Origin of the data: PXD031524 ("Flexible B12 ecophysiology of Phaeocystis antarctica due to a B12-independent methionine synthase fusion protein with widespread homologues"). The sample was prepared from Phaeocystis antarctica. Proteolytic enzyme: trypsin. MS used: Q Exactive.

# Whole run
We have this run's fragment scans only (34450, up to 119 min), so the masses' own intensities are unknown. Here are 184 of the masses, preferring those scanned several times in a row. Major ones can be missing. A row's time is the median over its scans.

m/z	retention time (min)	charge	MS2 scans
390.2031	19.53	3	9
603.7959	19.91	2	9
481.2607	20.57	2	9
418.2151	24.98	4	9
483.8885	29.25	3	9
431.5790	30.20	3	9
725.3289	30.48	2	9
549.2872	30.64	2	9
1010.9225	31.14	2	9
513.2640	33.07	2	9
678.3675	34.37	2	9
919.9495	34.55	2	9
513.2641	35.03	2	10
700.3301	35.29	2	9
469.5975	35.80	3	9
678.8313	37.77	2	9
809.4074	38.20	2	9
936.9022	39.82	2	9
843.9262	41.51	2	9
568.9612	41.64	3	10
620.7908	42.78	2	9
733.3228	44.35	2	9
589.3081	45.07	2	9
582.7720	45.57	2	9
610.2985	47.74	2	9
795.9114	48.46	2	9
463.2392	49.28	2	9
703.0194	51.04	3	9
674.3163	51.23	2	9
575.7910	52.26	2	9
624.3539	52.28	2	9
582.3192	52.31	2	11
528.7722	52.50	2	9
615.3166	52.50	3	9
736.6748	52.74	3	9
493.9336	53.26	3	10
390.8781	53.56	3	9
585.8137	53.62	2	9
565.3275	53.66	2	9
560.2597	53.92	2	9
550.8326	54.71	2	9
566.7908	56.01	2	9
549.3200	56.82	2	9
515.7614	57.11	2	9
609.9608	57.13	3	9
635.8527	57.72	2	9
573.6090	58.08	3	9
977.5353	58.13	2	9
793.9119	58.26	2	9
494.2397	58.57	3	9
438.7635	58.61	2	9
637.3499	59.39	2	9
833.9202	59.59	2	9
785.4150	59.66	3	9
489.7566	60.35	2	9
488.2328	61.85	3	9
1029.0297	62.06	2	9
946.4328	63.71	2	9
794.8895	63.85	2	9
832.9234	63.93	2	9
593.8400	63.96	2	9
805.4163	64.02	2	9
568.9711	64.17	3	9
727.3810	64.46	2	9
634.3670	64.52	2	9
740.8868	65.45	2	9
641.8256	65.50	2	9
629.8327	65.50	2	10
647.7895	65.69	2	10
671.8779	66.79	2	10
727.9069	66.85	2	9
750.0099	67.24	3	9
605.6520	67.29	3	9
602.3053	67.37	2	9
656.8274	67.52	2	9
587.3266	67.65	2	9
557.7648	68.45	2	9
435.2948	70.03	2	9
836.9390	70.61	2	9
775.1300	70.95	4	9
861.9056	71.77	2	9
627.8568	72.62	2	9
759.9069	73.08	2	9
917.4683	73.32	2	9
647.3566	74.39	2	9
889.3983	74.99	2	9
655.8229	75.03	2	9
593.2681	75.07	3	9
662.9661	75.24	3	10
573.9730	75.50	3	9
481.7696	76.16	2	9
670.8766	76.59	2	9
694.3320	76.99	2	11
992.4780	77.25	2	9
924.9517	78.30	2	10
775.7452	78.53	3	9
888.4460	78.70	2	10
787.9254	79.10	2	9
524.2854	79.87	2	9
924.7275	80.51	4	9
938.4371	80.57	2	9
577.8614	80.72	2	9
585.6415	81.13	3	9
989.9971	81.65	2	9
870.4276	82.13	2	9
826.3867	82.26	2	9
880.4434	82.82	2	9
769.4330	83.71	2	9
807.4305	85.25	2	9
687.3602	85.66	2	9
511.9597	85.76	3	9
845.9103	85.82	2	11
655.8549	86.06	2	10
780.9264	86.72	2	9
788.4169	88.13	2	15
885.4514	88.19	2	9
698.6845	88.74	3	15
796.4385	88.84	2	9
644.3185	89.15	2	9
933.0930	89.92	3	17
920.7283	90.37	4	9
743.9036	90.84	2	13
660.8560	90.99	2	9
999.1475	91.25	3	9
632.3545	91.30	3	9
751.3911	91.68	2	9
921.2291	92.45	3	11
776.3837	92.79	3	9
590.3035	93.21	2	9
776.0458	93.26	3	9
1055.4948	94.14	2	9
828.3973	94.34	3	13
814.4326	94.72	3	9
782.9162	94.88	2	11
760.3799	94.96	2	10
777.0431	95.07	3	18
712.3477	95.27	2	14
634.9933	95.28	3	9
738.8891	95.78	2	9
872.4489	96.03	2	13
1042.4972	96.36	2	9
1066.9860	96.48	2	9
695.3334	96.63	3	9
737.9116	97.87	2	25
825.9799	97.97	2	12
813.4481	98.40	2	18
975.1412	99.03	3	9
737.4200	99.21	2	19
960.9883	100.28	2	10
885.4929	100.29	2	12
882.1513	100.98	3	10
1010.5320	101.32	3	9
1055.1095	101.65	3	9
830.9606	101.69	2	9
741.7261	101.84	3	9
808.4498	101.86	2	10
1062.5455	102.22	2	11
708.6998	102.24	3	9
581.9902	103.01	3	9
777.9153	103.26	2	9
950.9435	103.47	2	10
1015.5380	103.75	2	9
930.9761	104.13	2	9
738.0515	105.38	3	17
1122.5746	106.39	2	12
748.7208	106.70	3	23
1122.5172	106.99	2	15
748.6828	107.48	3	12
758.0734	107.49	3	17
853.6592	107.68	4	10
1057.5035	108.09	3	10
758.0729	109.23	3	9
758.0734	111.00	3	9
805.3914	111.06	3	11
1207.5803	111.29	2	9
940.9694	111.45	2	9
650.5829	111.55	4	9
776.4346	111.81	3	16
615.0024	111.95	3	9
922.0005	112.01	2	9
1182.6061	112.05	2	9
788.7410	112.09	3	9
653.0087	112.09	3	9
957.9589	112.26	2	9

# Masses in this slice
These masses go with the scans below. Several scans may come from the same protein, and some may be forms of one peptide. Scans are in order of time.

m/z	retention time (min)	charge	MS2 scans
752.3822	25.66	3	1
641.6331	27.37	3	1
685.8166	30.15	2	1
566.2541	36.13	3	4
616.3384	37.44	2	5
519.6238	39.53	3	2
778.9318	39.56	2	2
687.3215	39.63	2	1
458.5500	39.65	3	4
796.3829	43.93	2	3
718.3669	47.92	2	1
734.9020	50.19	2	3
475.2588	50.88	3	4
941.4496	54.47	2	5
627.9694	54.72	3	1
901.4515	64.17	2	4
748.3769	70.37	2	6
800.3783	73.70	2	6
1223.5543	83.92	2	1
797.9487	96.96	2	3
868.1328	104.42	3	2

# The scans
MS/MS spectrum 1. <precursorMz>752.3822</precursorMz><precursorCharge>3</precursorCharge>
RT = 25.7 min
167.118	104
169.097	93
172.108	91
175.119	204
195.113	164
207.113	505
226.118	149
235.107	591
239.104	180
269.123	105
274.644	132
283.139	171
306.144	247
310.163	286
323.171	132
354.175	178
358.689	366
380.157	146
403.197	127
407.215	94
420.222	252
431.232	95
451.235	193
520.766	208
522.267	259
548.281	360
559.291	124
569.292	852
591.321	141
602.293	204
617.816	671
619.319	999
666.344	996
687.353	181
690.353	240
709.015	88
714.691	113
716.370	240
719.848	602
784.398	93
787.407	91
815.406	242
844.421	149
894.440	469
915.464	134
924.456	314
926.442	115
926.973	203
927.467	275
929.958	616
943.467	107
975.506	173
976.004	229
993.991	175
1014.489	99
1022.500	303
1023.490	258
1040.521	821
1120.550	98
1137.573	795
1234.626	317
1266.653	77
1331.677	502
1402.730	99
Match: AYAPPPQQAPPPPQQQQQQR
P(correct): 99%
From: Tubulin/FtsZ 2-layer sandwich domain-containing protein (PANT1444_LOCUS8147, A0A7S0EFR3)
Peak labels: 619.32 [int PPPQQA], 666.34 [y11(2+)], 569.29 [y9(2+)], 1040.52 [y8], 1137.57 [y9], 617.82 [y10(2+)], 235.11 [b2], 207.11 [a2], 1331.68 [y11], 548.28 [int PPPQQ], 1234.63 [y10], 924.46 [b9], 927.47 [y16(2+) M+1], 522.27 [int PPQQA], 1023.49 [y8-NH3], 420.22 [int PPPQ], 306.14 [b3], 815.41 [y6], 976.00 [y17(2+) M+1], 520.77 [y8(2+)], 175.12 [y1], 926.97 [y16(2+)], 687.35 [y5], 354.18 [int PQQ], 975.51 [y17(2+)], 195.11 [int PP], 226.12 [int PQ], 323.17 [int PPQ], 403.20 [b4], 559.29 [y4], 926.44 [y7-NH3], 943.47 [y7], 167.12 [int PP-CO], 1120.55 [y9-NH3], 431.23 [y3], 169.10 [int AP]

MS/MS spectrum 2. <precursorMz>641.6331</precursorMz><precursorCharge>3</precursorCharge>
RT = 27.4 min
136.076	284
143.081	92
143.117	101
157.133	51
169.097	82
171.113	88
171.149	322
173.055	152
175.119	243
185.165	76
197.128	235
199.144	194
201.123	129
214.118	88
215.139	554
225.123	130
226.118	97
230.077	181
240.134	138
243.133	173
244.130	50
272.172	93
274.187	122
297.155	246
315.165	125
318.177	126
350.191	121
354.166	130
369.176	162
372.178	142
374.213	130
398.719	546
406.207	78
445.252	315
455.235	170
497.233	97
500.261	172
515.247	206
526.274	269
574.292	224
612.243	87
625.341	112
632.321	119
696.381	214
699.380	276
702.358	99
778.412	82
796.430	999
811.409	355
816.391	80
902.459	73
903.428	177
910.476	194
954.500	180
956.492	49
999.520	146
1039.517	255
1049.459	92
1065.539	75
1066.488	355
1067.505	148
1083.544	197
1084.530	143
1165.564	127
Match: GDGLGDDKVYSNQEAAQR
P(correct): 99%
From: Calponin-homology (CH) domain-containing protein (PANT1444_LOCUS13318, A0A7S0EW11)
Peak labels: 1066.49 [y9], 445.25 [y4], 136.08 [immonium Y], 175.12 [y1], 574.29 [y5], 230.08 [b3], 903.43 [y8], 173.06 [b2], 374.21 [y3], 1165.56 [y10], 702.36 [y6], 1049.46 [y9-NH3], 816.39 [y7]

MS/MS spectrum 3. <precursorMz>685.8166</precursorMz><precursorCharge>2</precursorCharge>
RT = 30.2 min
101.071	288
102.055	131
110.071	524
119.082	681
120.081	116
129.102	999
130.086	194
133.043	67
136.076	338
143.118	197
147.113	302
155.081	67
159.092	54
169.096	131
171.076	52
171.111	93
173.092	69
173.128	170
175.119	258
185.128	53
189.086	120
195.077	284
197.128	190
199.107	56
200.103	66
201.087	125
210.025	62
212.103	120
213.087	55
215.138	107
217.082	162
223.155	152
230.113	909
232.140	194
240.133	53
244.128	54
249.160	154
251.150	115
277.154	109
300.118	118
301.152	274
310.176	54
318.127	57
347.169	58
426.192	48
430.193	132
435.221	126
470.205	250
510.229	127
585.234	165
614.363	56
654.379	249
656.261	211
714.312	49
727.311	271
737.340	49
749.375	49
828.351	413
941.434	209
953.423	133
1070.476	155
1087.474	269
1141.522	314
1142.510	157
Match: TQAEITAADC[Carbamidomethyl]YK
P(correct): 99%
From: Malic enzyme (PANT1444_LOCUS12195, A0A7S0HS31)
Peak labels: 129.10 [y1-H2O], 230.11 [b2], 828.35 [y7], 136.08 [immonium Y], 1141.52 [y10], 147.11 [y1], 101.07 [immonium Q], 301.15 [b3], 727.31 [y6], 470.21 [y3], 656.26 [y5], 941.43 [y8], 130.09 [y1-NH3], 585.23 [y4], 1070.48 [y9], 430.19 [b4], 102.06 [immonium E], 212.10 [b2-H2O], 133.04 [immonium C(cam)], 213.09 [b2-NH3], 244.13 [int TAA], 310.18 [y2]

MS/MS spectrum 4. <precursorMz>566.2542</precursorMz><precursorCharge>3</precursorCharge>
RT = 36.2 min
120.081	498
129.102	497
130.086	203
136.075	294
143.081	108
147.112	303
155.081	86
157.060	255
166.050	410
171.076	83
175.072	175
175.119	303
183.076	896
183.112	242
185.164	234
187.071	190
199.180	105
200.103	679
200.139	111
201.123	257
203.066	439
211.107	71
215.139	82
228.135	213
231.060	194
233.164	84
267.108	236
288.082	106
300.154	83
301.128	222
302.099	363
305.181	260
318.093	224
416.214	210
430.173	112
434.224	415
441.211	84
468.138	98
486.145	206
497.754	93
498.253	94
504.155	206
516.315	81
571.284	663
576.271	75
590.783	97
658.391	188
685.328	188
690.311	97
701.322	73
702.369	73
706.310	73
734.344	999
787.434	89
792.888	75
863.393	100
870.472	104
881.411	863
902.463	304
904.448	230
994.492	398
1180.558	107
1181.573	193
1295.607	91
Match: no peptide assigned

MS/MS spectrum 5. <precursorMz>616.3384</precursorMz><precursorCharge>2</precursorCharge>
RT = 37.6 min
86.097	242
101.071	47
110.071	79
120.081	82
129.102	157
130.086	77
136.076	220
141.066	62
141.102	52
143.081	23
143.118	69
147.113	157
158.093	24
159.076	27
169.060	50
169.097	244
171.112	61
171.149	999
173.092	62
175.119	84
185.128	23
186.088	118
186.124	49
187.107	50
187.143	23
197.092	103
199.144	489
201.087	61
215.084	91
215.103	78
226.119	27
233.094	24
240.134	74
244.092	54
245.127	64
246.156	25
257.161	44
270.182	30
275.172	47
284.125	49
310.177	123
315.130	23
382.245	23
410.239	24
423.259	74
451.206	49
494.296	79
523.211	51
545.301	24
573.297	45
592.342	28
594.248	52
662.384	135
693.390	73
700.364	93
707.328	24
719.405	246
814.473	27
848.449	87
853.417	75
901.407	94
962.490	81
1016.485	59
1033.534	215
Match: VVANEGPAALYK
P(correct): 99%
From: Mitochondrial carrier protein (PANT1444_LOCUS5938, A0A7S0EB55)
Peak labels: 171.15 [a2], 199.14 [b2], 719.41 [y7], 169.10 [int PA], 86.10 [immonium L/I], 136.08 [immonium Y], 1033.53 [y10], 129.10 [y1-H2O], 147.11 [y1], 662.38 [y6], 310.18 [y2], 186.09 [int AN], 848.45 [y8], 962.49 [y9], 494.30 [y4], 130.09 [y1-NH3], 240.13 [int PAA], 423.26 [y3], 143.12 [int VA-CO], 171.11 [int VA], 244.09 [int NE], 141.10 [int PA-CO], 284.13 [int EGP], 270.18 [b3], 226.12 [int GPA], 158.09 [int AN-CO], 315.13 [int ANE], 185.13 [int AL], 143.08 [int AA]

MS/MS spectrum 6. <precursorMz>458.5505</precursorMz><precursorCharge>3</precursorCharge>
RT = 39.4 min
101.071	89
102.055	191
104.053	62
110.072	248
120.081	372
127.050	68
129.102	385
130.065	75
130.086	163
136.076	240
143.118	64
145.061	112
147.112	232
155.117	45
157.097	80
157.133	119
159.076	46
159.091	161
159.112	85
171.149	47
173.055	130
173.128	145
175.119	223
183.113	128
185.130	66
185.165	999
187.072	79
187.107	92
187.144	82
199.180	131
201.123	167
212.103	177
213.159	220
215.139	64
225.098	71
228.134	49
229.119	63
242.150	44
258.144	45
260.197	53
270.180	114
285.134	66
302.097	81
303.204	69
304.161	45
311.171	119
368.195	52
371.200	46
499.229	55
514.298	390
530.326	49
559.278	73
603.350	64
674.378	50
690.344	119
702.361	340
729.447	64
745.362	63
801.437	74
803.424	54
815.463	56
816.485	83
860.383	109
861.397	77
Match: DGEVIDWTSHSK
P(correct): 99%
From: Nucleoside diphosphate kinase (PANT1444_LOCUS17155, A0A7S0HS77)
Peak labels: 129.10 [y1-H2O], 110.07 [immonium H], 147.11 [y1], 102.06 [immonium E], 130.09 [y1-NH3], 159.09 [immonium W], 173.06 [b2], 145.06 [a2], 860.38 [y7], 302.10 [b3], 559.28 [y5], 745.36 [y6], 371.20 [y3]

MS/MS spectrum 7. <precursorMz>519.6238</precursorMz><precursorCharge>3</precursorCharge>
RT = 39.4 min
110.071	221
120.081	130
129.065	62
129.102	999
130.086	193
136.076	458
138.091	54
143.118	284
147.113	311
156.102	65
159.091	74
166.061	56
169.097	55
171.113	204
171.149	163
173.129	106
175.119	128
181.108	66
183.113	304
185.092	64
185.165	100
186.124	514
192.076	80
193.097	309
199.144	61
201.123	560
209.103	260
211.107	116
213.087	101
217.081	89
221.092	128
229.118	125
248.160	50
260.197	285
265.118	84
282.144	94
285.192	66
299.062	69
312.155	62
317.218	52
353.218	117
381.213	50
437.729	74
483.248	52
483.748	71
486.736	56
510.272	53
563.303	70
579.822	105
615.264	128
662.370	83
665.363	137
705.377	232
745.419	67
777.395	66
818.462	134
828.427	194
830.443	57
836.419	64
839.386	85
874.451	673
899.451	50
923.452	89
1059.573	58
Match: EVAVVGKPDVSTDLK
P(correct): 99%
From: Malic enzyme (PANT1444_LOCUS12195, A0A7S0HS31)
Peak labels: 129.10 [y1-H2O], 874.45 [y8], 201.12 [a2], 147.11 [y1], 260.20 [y2], 130.09 [y1-NH3], 615.26 [int PDVSTD], 229.12 [b2], 211.11 [b2-H2O], 579.82 [y11(2+)], 282.14 [b3-H2O], 662.37 [y6], 437.73 [y8(2+)], 563.30 [y5], 285.19 [int VGK], 777.40 [y7], 312.16 [int PDV], 1059.57 [y10], 381.21 [b4-H2O]

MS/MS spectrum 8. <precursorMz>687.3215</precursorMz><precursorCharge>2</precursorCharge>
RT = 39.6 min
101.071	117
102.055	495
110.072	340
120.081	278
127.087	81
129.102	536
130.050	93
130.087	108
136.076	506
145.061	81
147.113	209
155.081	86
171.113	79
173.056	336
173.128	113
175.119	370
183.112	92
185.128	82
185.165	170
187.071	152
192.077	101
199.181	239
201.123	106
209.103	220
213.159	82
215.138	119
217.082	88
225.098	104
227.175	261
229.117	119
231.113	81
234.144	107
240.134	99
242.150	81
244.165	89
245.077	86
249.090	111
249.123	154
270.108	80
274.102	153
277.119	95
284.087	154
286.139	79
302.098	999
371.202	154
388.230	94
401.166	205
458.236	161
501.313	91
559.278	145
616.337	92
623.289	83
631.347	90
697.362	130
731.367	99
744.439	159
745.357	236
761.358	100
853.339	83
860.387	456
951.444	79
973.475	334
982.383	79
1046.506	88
The same neutral mass as scan 6, in a different charge state and at about the same time. The peaks in common include scan 6's b2, b3, y1, y3, y5, y6 and y7.
Match: DGEVIDWTSHSK
P(correct): 99%
From: Nucleoside diphosphate kinase (PANT1444_LOCUS17155, A0A7S0HS77)
Peak labels: 302.10 [b3], 129.10 [y1-H2O], 102.06 [immonium E], 860.39 [y7], 110.07 [immonium H], 173.06 [b2], 973.48 [y8], 745.36 [y6], 147.11 [y1], 401.17 [b4], 458.24 [y4], 371.20 [y3], 284.09 [b3-H2O], 274.10 [a3], 559.28 [y5], 130.09 [y1-NH3], 234.14 [y2], 145.06 [a2], 286.14 [int GEV]

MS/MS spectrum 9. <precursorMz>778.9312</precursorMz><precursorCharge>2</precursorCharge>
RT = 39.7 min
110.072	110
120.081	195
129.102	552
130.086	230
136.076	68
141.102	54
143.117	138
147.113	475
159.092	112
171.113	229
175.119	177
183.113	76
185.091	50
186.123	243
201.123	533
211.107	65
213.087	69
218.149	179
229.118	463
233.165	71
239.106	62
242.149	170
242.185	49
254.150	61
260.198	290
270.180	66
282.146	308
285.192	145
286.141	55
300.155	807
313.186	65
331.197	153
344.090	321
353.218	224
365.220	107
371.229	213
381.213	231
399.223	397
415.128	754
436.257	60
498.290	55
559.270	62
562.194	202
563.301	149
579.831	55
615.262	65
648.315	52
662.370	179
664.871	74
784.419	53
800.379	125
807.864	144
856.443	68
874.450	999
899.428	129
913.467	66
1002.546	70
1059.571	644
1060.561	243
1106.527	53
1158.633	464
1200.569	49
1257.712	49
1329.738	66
The same neutral mass as scan 7, in a different charge state and at about the same time. The peaks in common include scan 7's b2, y1, y2, y5, y6, y8 and y10.
Match: EVAVVGKPDVSTDLK
P(correct): 99%
From: Malic enzyme (PANT1444_LOCUS12195, A0A7S0HS31)
Peak labels: 874.45 [y8], 300.16 [b3], 1059.57 [y10], 129.10 [y1-H2O], 201.12 [a2], 147.11 [y1], 1158.63 [y11], 229.12 [b2], 399.22 [b4], 282.15 [b3-H2O], 260.20 [y2], 186.12 [int GK], 381.21 [b4-H2O], 130.09 [y1-NH3], 171.11 [int VA], 371.23 [a4], 662.37 [y6], 563.30 [y5], 285.19 [int VGK], 143.12 [int VA-CO], 664.87 [y13(2+)], 1002.55 [y9], 213.09 [int PD], 856.44 [y8-H2O], 270.18 [int VAV], 211.11 [b2-H2O], 615.26 [int PDVSTD], 498.29 [b5], 185.09 [int PD-CO], 1257.71 [y12], 242.19 [y2-H2O]

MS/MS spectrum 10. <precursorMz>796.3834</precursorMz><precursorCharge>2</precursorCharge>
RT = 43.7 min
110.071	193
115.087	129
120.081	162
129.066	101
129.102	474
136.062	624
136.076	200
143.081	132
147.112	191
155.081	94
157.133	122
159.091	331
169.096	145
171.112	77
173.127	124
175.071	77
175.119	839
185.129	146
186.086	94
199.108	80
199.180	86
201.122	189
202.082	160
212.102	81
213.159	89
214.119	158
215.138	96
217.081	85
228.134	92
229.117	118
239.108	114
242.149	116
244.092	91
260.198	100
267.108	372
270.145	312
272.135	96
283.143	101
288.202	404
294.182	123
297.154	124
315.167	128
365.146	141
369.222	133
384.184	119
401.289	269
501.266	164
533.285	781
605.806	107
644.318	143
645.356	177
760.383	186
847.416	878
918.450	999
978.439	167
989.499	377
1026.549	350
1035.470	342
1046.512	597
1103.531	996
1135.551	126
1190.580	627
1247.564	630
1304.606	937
Match: SSLGGSGGAASDEDILR
P(correct): 99%
From: Calponin-homology (CH) domain-containing protein (PANT1444_LOCUS2998, A0A7S0E3S0)
Peak labels: 918.45 [y8], 1103.53 [y11], 1304.61 [y14], 847.42 [y7], 175.12 [y1], 1046.51 [y10], 288.20 [y2], 989.50 [y9], 270.15 [b3-H2O], 401.29 [y3], 201.12 [int SL], 760.38 [y6], 645.36 [y5], 202.08 [int GGS], 143.08 [int AA], 115.09 [int AA-CO], 315.17 [int SLGG], 173.13 [int SL-CO], 384.18 [b5-H2O], 229.12 [int DI], 129.07 [int GA], 186.09 [int GGA], 228.13 [int LGG], 171.11 [int LG], 175.07 [b2]

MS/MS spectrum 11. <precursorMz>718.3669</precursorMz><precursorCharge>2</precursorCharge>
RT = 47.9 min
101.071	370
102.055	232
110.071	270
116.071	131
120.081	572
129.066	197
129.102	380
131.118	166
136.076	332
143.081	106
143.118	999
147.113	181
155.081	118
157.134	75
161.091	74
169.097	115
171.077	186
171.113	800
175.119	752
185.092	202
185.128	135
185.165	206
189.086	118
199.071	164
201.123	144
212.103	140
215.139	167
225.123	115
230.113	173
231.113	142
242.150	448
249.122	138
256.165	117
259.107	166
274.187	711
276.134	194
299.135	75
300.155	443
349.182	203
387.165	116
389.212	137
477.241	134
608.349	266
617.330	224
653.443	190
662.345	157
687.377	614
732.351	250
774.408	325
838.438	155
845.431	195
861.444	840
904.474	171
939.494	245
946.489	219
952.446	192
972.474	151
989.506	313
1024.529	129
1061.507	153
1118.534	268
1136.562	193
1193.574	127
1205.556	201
Match: no reliable match

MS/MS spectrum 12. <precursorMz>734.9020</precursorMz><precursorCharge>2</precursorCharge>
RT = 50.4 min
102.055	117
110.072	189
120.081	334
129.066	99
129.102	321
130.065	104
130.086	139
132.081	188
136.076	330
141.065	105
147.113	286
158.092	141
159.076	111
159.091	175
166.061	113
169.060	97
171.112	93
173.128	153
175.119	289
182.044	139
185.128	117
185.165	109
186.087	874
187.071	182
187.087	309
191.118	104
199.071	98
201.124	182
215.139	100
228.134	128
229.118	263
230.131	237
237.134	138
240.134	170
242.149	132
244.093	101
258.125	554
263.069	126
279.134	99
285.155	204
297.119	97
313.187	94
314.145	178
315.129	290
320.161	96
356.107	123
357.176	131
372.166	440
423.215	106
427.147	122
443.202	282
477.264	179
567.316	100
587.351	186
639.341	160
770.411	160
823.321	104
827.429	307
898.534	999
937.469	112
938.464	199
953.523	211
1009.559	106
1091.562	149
Match: AWNAQPTIAQQIK
P(correct): 99%
From: Malic enzyme (PANT1444_LOCUS12195, A0A7S0HS31)
Peak labels: 898.53 [y8], 258.13 [b2], 372.17 [b3], 129.10 [y1-H2O], 147.11 [y1], 443.20 [b4], 230.13 [a2], 587.35 [y5], 314.15 [int NAQ], 159.09 [immonium W], 639.34 [int PTIAQQ], 130.09 [y1-NH3], 1009.56 [y9-NH3], 313.19 [int IAQ]

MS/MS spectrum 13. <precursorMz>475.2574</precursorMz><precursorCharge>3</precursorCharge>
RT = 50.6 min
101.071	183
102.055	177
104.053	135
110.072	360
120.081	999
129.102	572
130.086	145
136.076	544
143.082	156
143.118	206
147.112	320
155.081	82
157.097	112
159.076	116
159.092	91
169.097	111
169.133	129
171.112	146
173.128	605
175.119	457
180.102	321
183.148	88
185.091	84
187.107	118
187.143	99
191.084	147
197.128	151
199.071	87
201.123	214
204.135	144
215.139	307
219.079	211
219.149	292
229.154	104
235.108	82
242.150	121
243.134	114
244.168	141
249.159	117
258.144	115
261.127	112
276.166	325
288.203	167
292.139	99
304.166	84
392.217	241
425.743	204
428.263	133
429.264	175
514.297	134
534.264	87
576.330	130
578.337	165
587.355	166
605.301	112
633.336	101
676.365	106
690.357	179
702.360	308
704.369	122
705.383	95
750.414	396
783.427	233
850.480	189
Match: unassigned

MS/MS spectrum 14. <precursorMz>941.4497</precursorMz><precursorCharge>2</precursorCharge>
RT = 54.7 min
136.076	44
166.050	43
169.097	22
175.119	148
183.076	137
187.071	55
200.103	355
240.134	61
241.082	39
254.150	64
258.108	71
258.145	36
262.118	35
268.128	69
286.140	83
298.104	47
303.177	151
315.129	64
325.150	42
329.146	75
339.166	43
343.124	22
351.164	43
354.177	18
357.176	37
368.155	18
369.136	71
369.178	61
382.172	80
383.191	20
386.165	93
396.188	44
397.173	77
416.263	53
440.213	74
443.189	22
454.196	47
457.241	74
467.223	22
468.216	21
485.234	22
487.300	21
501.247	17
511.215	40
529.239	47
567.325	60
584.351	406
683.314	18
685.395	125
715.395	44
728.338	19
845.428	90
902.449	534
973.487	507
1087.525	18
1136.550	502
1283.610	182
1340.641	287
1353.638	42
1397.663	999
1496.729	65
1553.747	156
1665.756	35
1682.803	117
Match: AQEGVGGFYAGC[Carbamidomethyl]TPAIQR
P(correct): 99%
From: Mitochondrial carrier protein (PANT1444_LOCUS5938, A0A7S0EB55)
Peak labels: 1397.66 [y13], 902.45 [y8], 973.49 [y9], 1136.55 [y10], 584.35 [y5], 200.10 [b2], 1340.64 [y12], 1283.61 [y11], 1553.75 [y15], 303.18 [y2], 175.12 [y1], 183.08 [b2-NH3], 685.40 [y6], 1682.80 [y16], 386.17 [b4], 845.43 [y7], 286.14 [int EGV], 329.15 [b3], 457.24 [a5], 369.14 [b4-NH3], 258.11 [int QE], 268.13 [int EGV-H2O], 1496.73 [y14], 315.13 [int QEG], 567.33 [y5-NH3], 187.07 [int EG], 416.26 [y3], 136.08 [immonium Y], 1665.76 [y16-NH3], 262.12 [int GGF], 467.22 [b5-H2O], 169.10 [int PA], 485.23 [b5], 487.30 [y4], 728.34 [b8-H2O], 368.16 [b4-H2O]

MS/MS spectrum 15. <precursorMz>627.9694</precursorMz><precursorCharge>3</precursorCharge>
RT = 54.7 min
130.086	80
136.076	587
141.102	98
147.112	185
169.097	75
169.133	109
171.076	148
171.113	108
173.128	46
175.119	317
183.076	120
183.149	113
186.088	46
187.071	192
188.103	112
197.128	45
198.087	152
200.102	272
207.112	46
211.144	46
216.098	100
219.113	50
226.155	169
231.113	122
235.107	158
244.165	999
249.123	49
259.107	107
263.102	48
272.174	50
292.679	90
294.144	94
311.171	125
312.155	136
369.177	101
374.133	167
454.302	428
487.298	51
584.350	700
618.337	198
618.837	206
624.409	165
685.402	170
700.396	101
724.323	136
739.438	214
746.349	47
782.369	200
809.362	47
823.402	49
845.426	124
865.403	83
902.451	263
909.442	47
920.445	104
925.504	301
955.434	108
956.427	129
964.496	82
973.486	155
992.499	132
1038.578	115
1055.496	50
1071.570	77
The same neutral mass as scan 14, at another charge and at about the same time. The peaks in common include scan 14's b2, y1, y4, y5, y6, y7, y8 and y9.
Match: AQEGVGGFYAGC[Carbamidomethyl]TPAIQR
P(correct): 99%
From: Mitochondrial carrier protein (PANT1444_LOCUS5938, A0A7S0EB55)
Peak labels: 584.35 [y5], 136.08 [immonium Y], 175.12 [y1], 200.10 [b2], 902.45 [y8], 685.40 [y6], 973.49 [y9], 845.43 [y7], 183.08 [b2-NH3], 292.68 [y5(2+)], 487.30 [y4], 746.35 [b8]

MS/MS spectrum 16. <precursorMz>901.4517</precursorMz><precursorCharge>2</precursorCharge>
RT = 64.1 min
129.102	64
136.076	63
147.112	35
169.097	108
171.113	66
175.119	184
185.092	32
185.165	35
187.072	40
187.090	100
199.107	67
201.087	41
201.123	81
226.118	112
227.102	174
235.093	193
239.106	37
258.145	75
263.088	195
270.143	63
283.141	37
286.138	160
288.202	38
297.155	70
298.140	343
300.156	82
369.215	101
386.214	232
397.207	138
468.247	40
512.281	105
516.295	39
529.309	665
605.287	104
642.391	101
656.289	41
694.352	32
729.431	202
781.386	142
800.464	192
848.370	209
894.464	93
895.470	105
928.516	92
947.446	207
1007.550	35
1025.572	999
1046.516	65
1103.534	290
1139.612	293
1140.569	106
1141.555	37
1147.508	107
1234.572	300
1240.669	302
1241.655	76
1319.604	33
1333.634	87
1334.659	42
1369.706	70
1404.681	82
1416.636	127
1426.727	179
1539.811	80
Match: MMLGETNPQASLPGSIR
P(correct): 99%
From: Nucleoside diphosphate kinase (PANT1444_LOCUS17155, A0A7S0HS77)
Peak labels: 1025.57 [y10], 529.31 [y5], 1240.67 [y12], 1139.61 [y11], 729.43 [y7], 263.09 [b2], 235.09 [a2], 800.46 [y8], 175.12 [y1], 1426.73 [y14], 226.12 [int PQ], 512.28 [y5-NH3], 642.39 [y6], 369.22 [int ASLP], 928.52 [y9], 300.16 [int LGE], 201.12 [int SL], 1539.81 [y15], 258.15 [int GSI], 1369.71 [y13], 297.16 [int PQA], 171.11 [int LG], 187.07 [int GE], 288.20 [y2], 1007.55 [y10-H2O]
Likely also present: DGLVPATPDASEFDPNR (2+), giving 286.14 [b3], 386.21 [y3], 1147.51 [y10], 1416.64 [y13]

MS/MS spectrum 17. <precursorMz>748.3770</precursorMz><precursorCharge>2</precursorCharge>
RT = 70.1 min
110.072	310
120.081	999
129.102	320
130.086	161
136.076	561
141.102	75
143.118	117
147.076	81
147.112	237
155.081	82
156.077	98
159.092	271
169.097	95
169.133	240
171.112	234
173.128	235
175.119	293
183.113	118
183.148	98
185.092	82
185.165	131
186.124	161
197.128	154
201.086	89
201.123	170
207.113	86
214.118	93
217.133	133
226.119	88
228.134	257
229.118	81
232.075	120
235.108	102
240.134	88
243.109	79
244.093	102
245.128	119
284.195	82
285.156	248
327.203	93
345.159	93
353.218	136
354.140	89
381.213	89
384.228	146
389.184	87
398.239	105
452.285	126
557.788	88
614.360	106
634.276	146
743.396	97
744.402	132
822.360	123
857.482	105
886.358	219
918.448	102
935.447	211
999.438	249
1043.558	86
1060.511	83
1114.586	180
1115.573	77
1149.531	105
Match: FSFPVEQSALDAGK
P(correct): 60%
From: Phosphotransferase (PANT1444_LOCUS8954, A0A7S0ELF7), if the peptide is right
Peak labels: 120.08 [immonium F], 129.10 [y1-H2O], 147.11 [y1], 1114.59 [y11], 186.12 [y2-H2O], 130.09 [y1-NH3], 235.11 [b2], 918.45 [y9], 557.79 [y11(2+)], 207.11 [a2]

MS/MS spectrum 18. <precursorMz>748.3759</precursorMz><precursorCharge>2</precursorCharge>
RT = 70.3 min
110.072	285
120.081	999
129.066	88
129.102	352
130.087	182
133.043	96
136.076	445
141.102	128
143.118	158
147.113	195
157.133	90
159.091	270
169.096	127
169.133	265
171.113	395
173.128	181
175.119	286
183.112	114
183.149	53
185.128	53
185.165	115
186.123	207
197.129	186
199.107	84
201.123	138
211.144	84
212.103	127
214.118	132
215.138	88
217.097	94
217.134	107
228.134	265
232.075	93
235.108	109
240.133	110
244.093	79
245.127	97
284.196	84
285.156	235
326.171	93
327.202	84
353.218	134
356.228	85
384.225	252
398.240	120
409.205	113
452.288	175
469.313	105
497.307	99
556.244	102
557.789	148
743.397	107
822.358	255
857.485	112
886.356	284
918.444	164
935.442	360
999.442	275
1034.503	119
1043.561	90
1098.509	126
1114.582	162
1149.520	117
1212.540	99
Match: FSFPVEQSALDAGK
P(correct): 65%
From: Phosphotransferase (PANT1444_LOCUS8954, A0A7S0ELF7), if the peptide is right
Peak labels: 120.08 [immonium F], 129.10 [y1-H2O], 186.12 [y2-H2O], 147.11 [y1], 130.09 [y1-NH3], 918.44 [y9], 1114.58 [y11], 557.79 [y11(2+)], 235.11 [b2], 217.10 [b2-H2O]

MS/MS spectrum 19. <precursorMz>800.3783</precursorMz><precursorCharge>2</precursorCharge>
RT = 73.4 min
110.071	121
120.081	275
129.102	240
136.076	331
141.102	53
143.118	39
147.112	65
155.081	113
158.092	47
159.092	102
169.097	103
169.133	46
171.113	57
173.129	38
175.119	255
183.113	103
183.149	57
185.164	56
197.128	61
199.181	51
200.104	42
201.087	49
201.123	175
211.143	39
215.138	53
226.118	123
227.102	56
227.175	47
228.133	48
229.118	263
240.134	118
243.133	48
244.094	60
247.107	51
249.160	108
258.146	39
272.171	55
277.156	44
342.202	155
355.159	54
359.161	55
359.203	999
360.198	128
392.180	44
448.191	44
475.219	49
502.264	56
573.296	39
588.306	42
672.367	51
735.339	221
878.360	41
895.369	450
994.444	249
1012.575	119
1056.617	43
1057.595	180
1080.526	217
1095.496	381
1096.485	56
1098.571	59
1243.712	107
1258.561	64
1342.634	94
Match: LDLYTVC[Carbamidomethyl]GGFDPSR
P(correct): 99%
From: Malic enzyme (PANT1444_LOCUS12195, A0A7S0HS31)
Peak labels: 359.20 [y3], 895.37 [y8], 1095.50 [y10], 136.08 [immonium Y], 120.08 [immonium F], 229.12 [b2], 175.12 [y1], 994.44 [y9], 735.34 [y7], 201.12 [a2], 342.20 [b3], 249.16 [int LY-CO], 1258.56 [y11], 158.09 [y1-NH3], 277.16 [int LY], 448.19 [y8(2+)], 392.18 [int DLY], 588.31 [b5-H2O], 878.36 [y8-NH3]

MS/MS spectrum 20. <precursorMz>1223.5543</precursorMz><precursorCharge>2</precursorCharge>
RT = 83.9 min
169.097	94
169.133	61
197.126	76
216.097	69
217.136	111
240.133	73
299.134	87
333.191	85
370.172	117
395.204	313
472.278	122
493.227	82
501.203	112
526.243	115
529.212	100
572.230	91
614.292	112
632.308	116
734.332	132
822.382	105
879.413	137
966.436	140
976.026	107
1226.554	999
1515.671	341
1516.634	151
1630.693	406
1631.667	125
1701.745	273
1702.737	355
Match: IMSQTALADGTMPYSGTLDC[Carbamidomethyl]WK
P(correct): 90%
From: Mitochondrial carrier protein (PANT1444_LOCUS5938, A0A7S0EB55)
Peak labels: 1226.55 [y10], 1630.69 [y14], 1702.74 [y15 M+1], 1515.67 [y13], 1701.75 [y15], 966.44 [y8], 879.41 [y7], 632.31 [b6], 614.29 [b6-H2O], 217.14 [a2], 822.38 [y6], 333.19 [y2], 493.23 [y3], 216.10 [int SQ]

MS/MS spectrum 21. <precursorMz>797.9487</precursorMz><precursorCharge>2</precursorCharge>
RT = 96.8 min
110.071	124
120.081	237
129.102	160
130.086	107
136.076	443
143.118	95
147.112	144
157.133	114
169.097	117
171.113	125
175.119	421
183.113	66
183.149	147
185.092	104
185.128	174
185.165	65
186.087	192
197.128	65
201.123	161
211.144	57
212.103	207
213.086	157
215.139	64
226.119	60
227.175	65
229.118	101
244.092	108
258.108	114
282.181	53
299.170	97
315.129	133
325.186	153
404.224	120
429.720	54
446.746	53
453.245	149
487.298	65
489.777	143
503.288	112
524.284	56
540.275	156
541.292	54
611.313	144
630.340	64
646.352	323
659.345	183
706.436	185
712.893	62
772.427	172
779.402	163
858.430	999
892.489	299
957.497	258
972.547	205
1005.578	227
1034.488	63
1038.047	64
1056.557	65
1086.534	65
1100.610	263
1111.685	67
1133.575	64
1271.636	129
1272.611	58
Match: VAPNLQSLIGDAVAAR
P(correct): 90%
From: Nucleolar protein 56 (PANT1444_LOCUS14298, A0A7S0EYM4)
Peak labels: 175.12 [y1], 1100.61 [y11], 972.55 [y10], 659.35 [y7], 772.43 [y8], 171.11 [b2], 143.12 [a2], 487.30 [y5], 712.89 [y14(2+)]

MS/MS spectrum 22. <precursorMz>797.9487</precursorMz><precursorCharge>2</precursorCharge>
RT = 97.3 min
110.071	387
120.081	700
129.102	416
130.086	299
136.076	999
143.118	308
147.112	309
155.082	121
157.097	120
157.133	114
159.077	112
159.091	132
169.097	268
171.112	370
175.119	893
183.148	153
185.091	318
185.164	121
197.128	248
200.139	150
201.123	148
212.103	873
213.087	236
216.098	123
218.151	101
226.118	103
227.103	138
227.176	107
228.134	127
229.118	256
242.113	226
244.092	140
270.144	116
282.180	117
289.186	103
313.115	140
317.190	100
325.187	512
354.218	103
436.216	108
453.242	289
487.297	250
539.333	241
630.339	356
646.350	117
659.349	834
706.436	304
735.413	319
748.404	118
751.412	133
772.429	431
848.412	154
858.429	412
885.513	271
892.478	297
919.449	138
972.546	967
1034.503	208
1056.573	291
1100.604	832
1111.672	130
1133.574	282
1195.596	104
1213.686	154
Same precursor as scan 21. Shared peaks include scan 21's b2, y1, y5, y7, y8, y10 and y11.
Match: VAPNLQSLIGDAVAAR
P(correct): 99%
From: Nucleolar protein 56 (PANT1444_LOCUS14298, A0A7S0EYM4)
Peak labels: 972.55 [y10], 175.12 [y1], 659.35 [y7], 1100.60 [y11], 325.19 [int PNL], 772.43 [y8], 171.11 [b2], 143.12 [a2], 453.24 [int PNLQ], 885.51 [y9], 487.30 [y5], 1213.69 [y12], 244.09 [int GDA], 317.19 [y3]

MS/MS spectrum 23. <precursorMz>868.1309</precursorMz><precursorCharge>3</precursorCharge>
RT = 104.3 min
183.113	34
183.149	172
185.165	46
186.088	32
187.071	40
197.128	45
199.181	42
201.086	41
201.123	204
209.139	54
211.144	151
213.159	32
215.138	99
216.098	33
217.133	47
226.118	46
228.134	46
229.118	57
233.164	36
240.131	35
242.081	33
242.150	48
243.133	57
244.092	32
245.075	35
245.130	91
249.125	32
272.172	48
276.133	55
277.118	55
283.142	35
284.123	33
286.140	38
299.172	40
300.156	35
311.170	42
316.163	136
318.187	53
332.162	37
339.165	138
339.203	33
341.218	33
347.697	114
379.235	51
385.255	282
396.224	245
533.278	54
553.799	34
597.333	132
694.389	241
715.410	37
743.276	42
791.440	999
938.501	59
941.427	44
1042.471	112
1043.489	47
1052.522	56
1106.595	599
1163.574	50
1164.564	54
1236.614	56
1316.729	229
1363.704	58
Match: SIVDENTEATLLPLPAFPPPDIPR
P(correct): 90%
From: PDIA6-like C-terminal thioredoxin-like domain-containing protein (PANT1444_LOCUS13786, A0A7S0EVV5)
Peak labels: 791.44 [y7], 1106.60 [y10], 385.26 [y3], 396.22 [y7(2+)], 694.39 [y6], 1316.73 [y12], 201.12 [b2], 183.15 [int LP-CO], 211.14 [int LP], 316.16 [int PAF], 597.33 [y5], 347.70 [y6(2+)], 1042.47 [b10-H2O], 215.14 [int TL], 245.13 [int FP], 938.50 [y8], 229.12 [int DI], 379.24 [int PLPA], 272.17 [y2], 217.13 [int FP-CO], 185.17 [int IV-CO], 197.13 [int TL-H2O], 941.43 [b9-H2O], 201.09 [int EA], 299.17 [y5(2+)], 715.41 [y13(2+)], 245.08 [int DE], 183.11 [b2-H2O], 553.80 [y10(2+)], 216.10 [int NT], 244.09 [int EN], 213.16 [int IV]

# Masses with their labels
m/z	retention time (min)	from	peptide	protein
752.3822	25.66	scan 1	AYAPPPQQAPPPPQQQQQQR	Tubulin/FtsZ 2-layer sandwich domain-containing protein (A0A7S0EFR3)
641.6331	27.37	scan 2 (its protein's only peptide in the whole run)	GDGLGDDKVYSNQEAAQR	Calponin-homology (CH) domain-containing protein (A0A7S0EW11) (rests on one peptide)
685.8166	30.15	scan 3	TQAEITAADC[Carbamidomethyl]YK	Malic enzyme (A0A7S0HS31)
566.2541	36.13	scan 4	unknown	-
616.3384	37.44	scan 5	VVANEGPAALYK	Mitochondrial carrier protein (A0A7S0EB55)
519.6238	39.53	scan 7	EVAVVGKPDVSTDLK	Malic enzyme (A0A7S0HS31)
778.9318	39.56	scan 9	EVAVVGKPDVSTDLK	Malic enzyme (A0A7S0HS31)
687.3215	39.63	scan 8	DGEVIDWTSHSK	Nucleoside diphosphate kinase (A0A7S0HS77)
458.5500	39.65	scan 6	DGEVIDWTSHSK	Nucleoside diphosphate kinase (A0A7S0HS77)
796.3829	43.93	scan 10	SSLGGSGGAASDEDILR	Calponin-homology (CH) domain-containing protein (A0A7S0E3S0)
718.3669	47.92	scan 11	unknown	-
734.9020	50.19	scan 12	AWNAQPTIAQQIK	Malic enzyme (A0A7S0HS31)
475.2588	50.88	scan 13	unknown	-
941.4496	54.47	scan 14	AQEGVGGFYAGC[Carbamidomethyl]TPAIQR	Mitochondrial carrier protein (A0A7S0EB55)
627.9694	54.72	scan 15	AQEGVGGFYAGC[Carbamidomethyl]TPAIQR	Mitochondrial carrier protein (A0A7S0EB55)
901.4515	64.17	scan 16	MMLGETNPQASLPGSIR	Nucleoside diphosphate kinase (A0A7S0HS77)
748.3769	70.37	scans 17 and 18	FSFPVEQSALDAGK (uncertain)	Phosphotransferase (A0A7S0ELF7), if the peptide is right
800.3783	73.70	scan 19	LDLYTVC[Carbamidomethyl]GGFDPSR	Malic enzyme (A0A7S0HS31)
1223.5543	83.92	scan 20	IMSQTALADGTMPYSGTLDC[Carbamidomethyl]WK	Mitochondrial carrier protein (A0A7S0EB55)
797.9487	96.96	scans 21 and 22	VAPNLQSLIGDAVAAR	Nucleolar protein 56 (A0A7S0EYM4)
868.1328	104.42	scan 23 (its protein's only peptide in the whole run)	SIVDENTEATLLPLPAFPPPDIPR	PDIA6-like C-terminal thioredoxin-like domain-containing protein (A0A7S0EVV5) (rests on one peptide)

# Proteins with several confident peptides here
- Scans 3, 7, 9, 12 and 19: 4 peptides of Malic enzyme (PANT1444_LOCUS12195, A0A7S0HS31). These scans cover residues 91-103, 246-259, 449-463 and 516-527 of its 660 residues.
- Scans 5, 14, 15 and 20: 3 peptides of Mitochondrial carrier protein (PANT1444_LOCUS5938, A0A7S0EB55). These scans cover residues 173-190, 245-266 and 268-279 of its 312 residues.
- Scans 6, 8 and 16: 2 peptides of Nucleoside diphosphate kinase (PANT1444_LOCUS17155, A0A7S0HS77). These scans cover residues 129-145 and 176-187 of its 192 residues.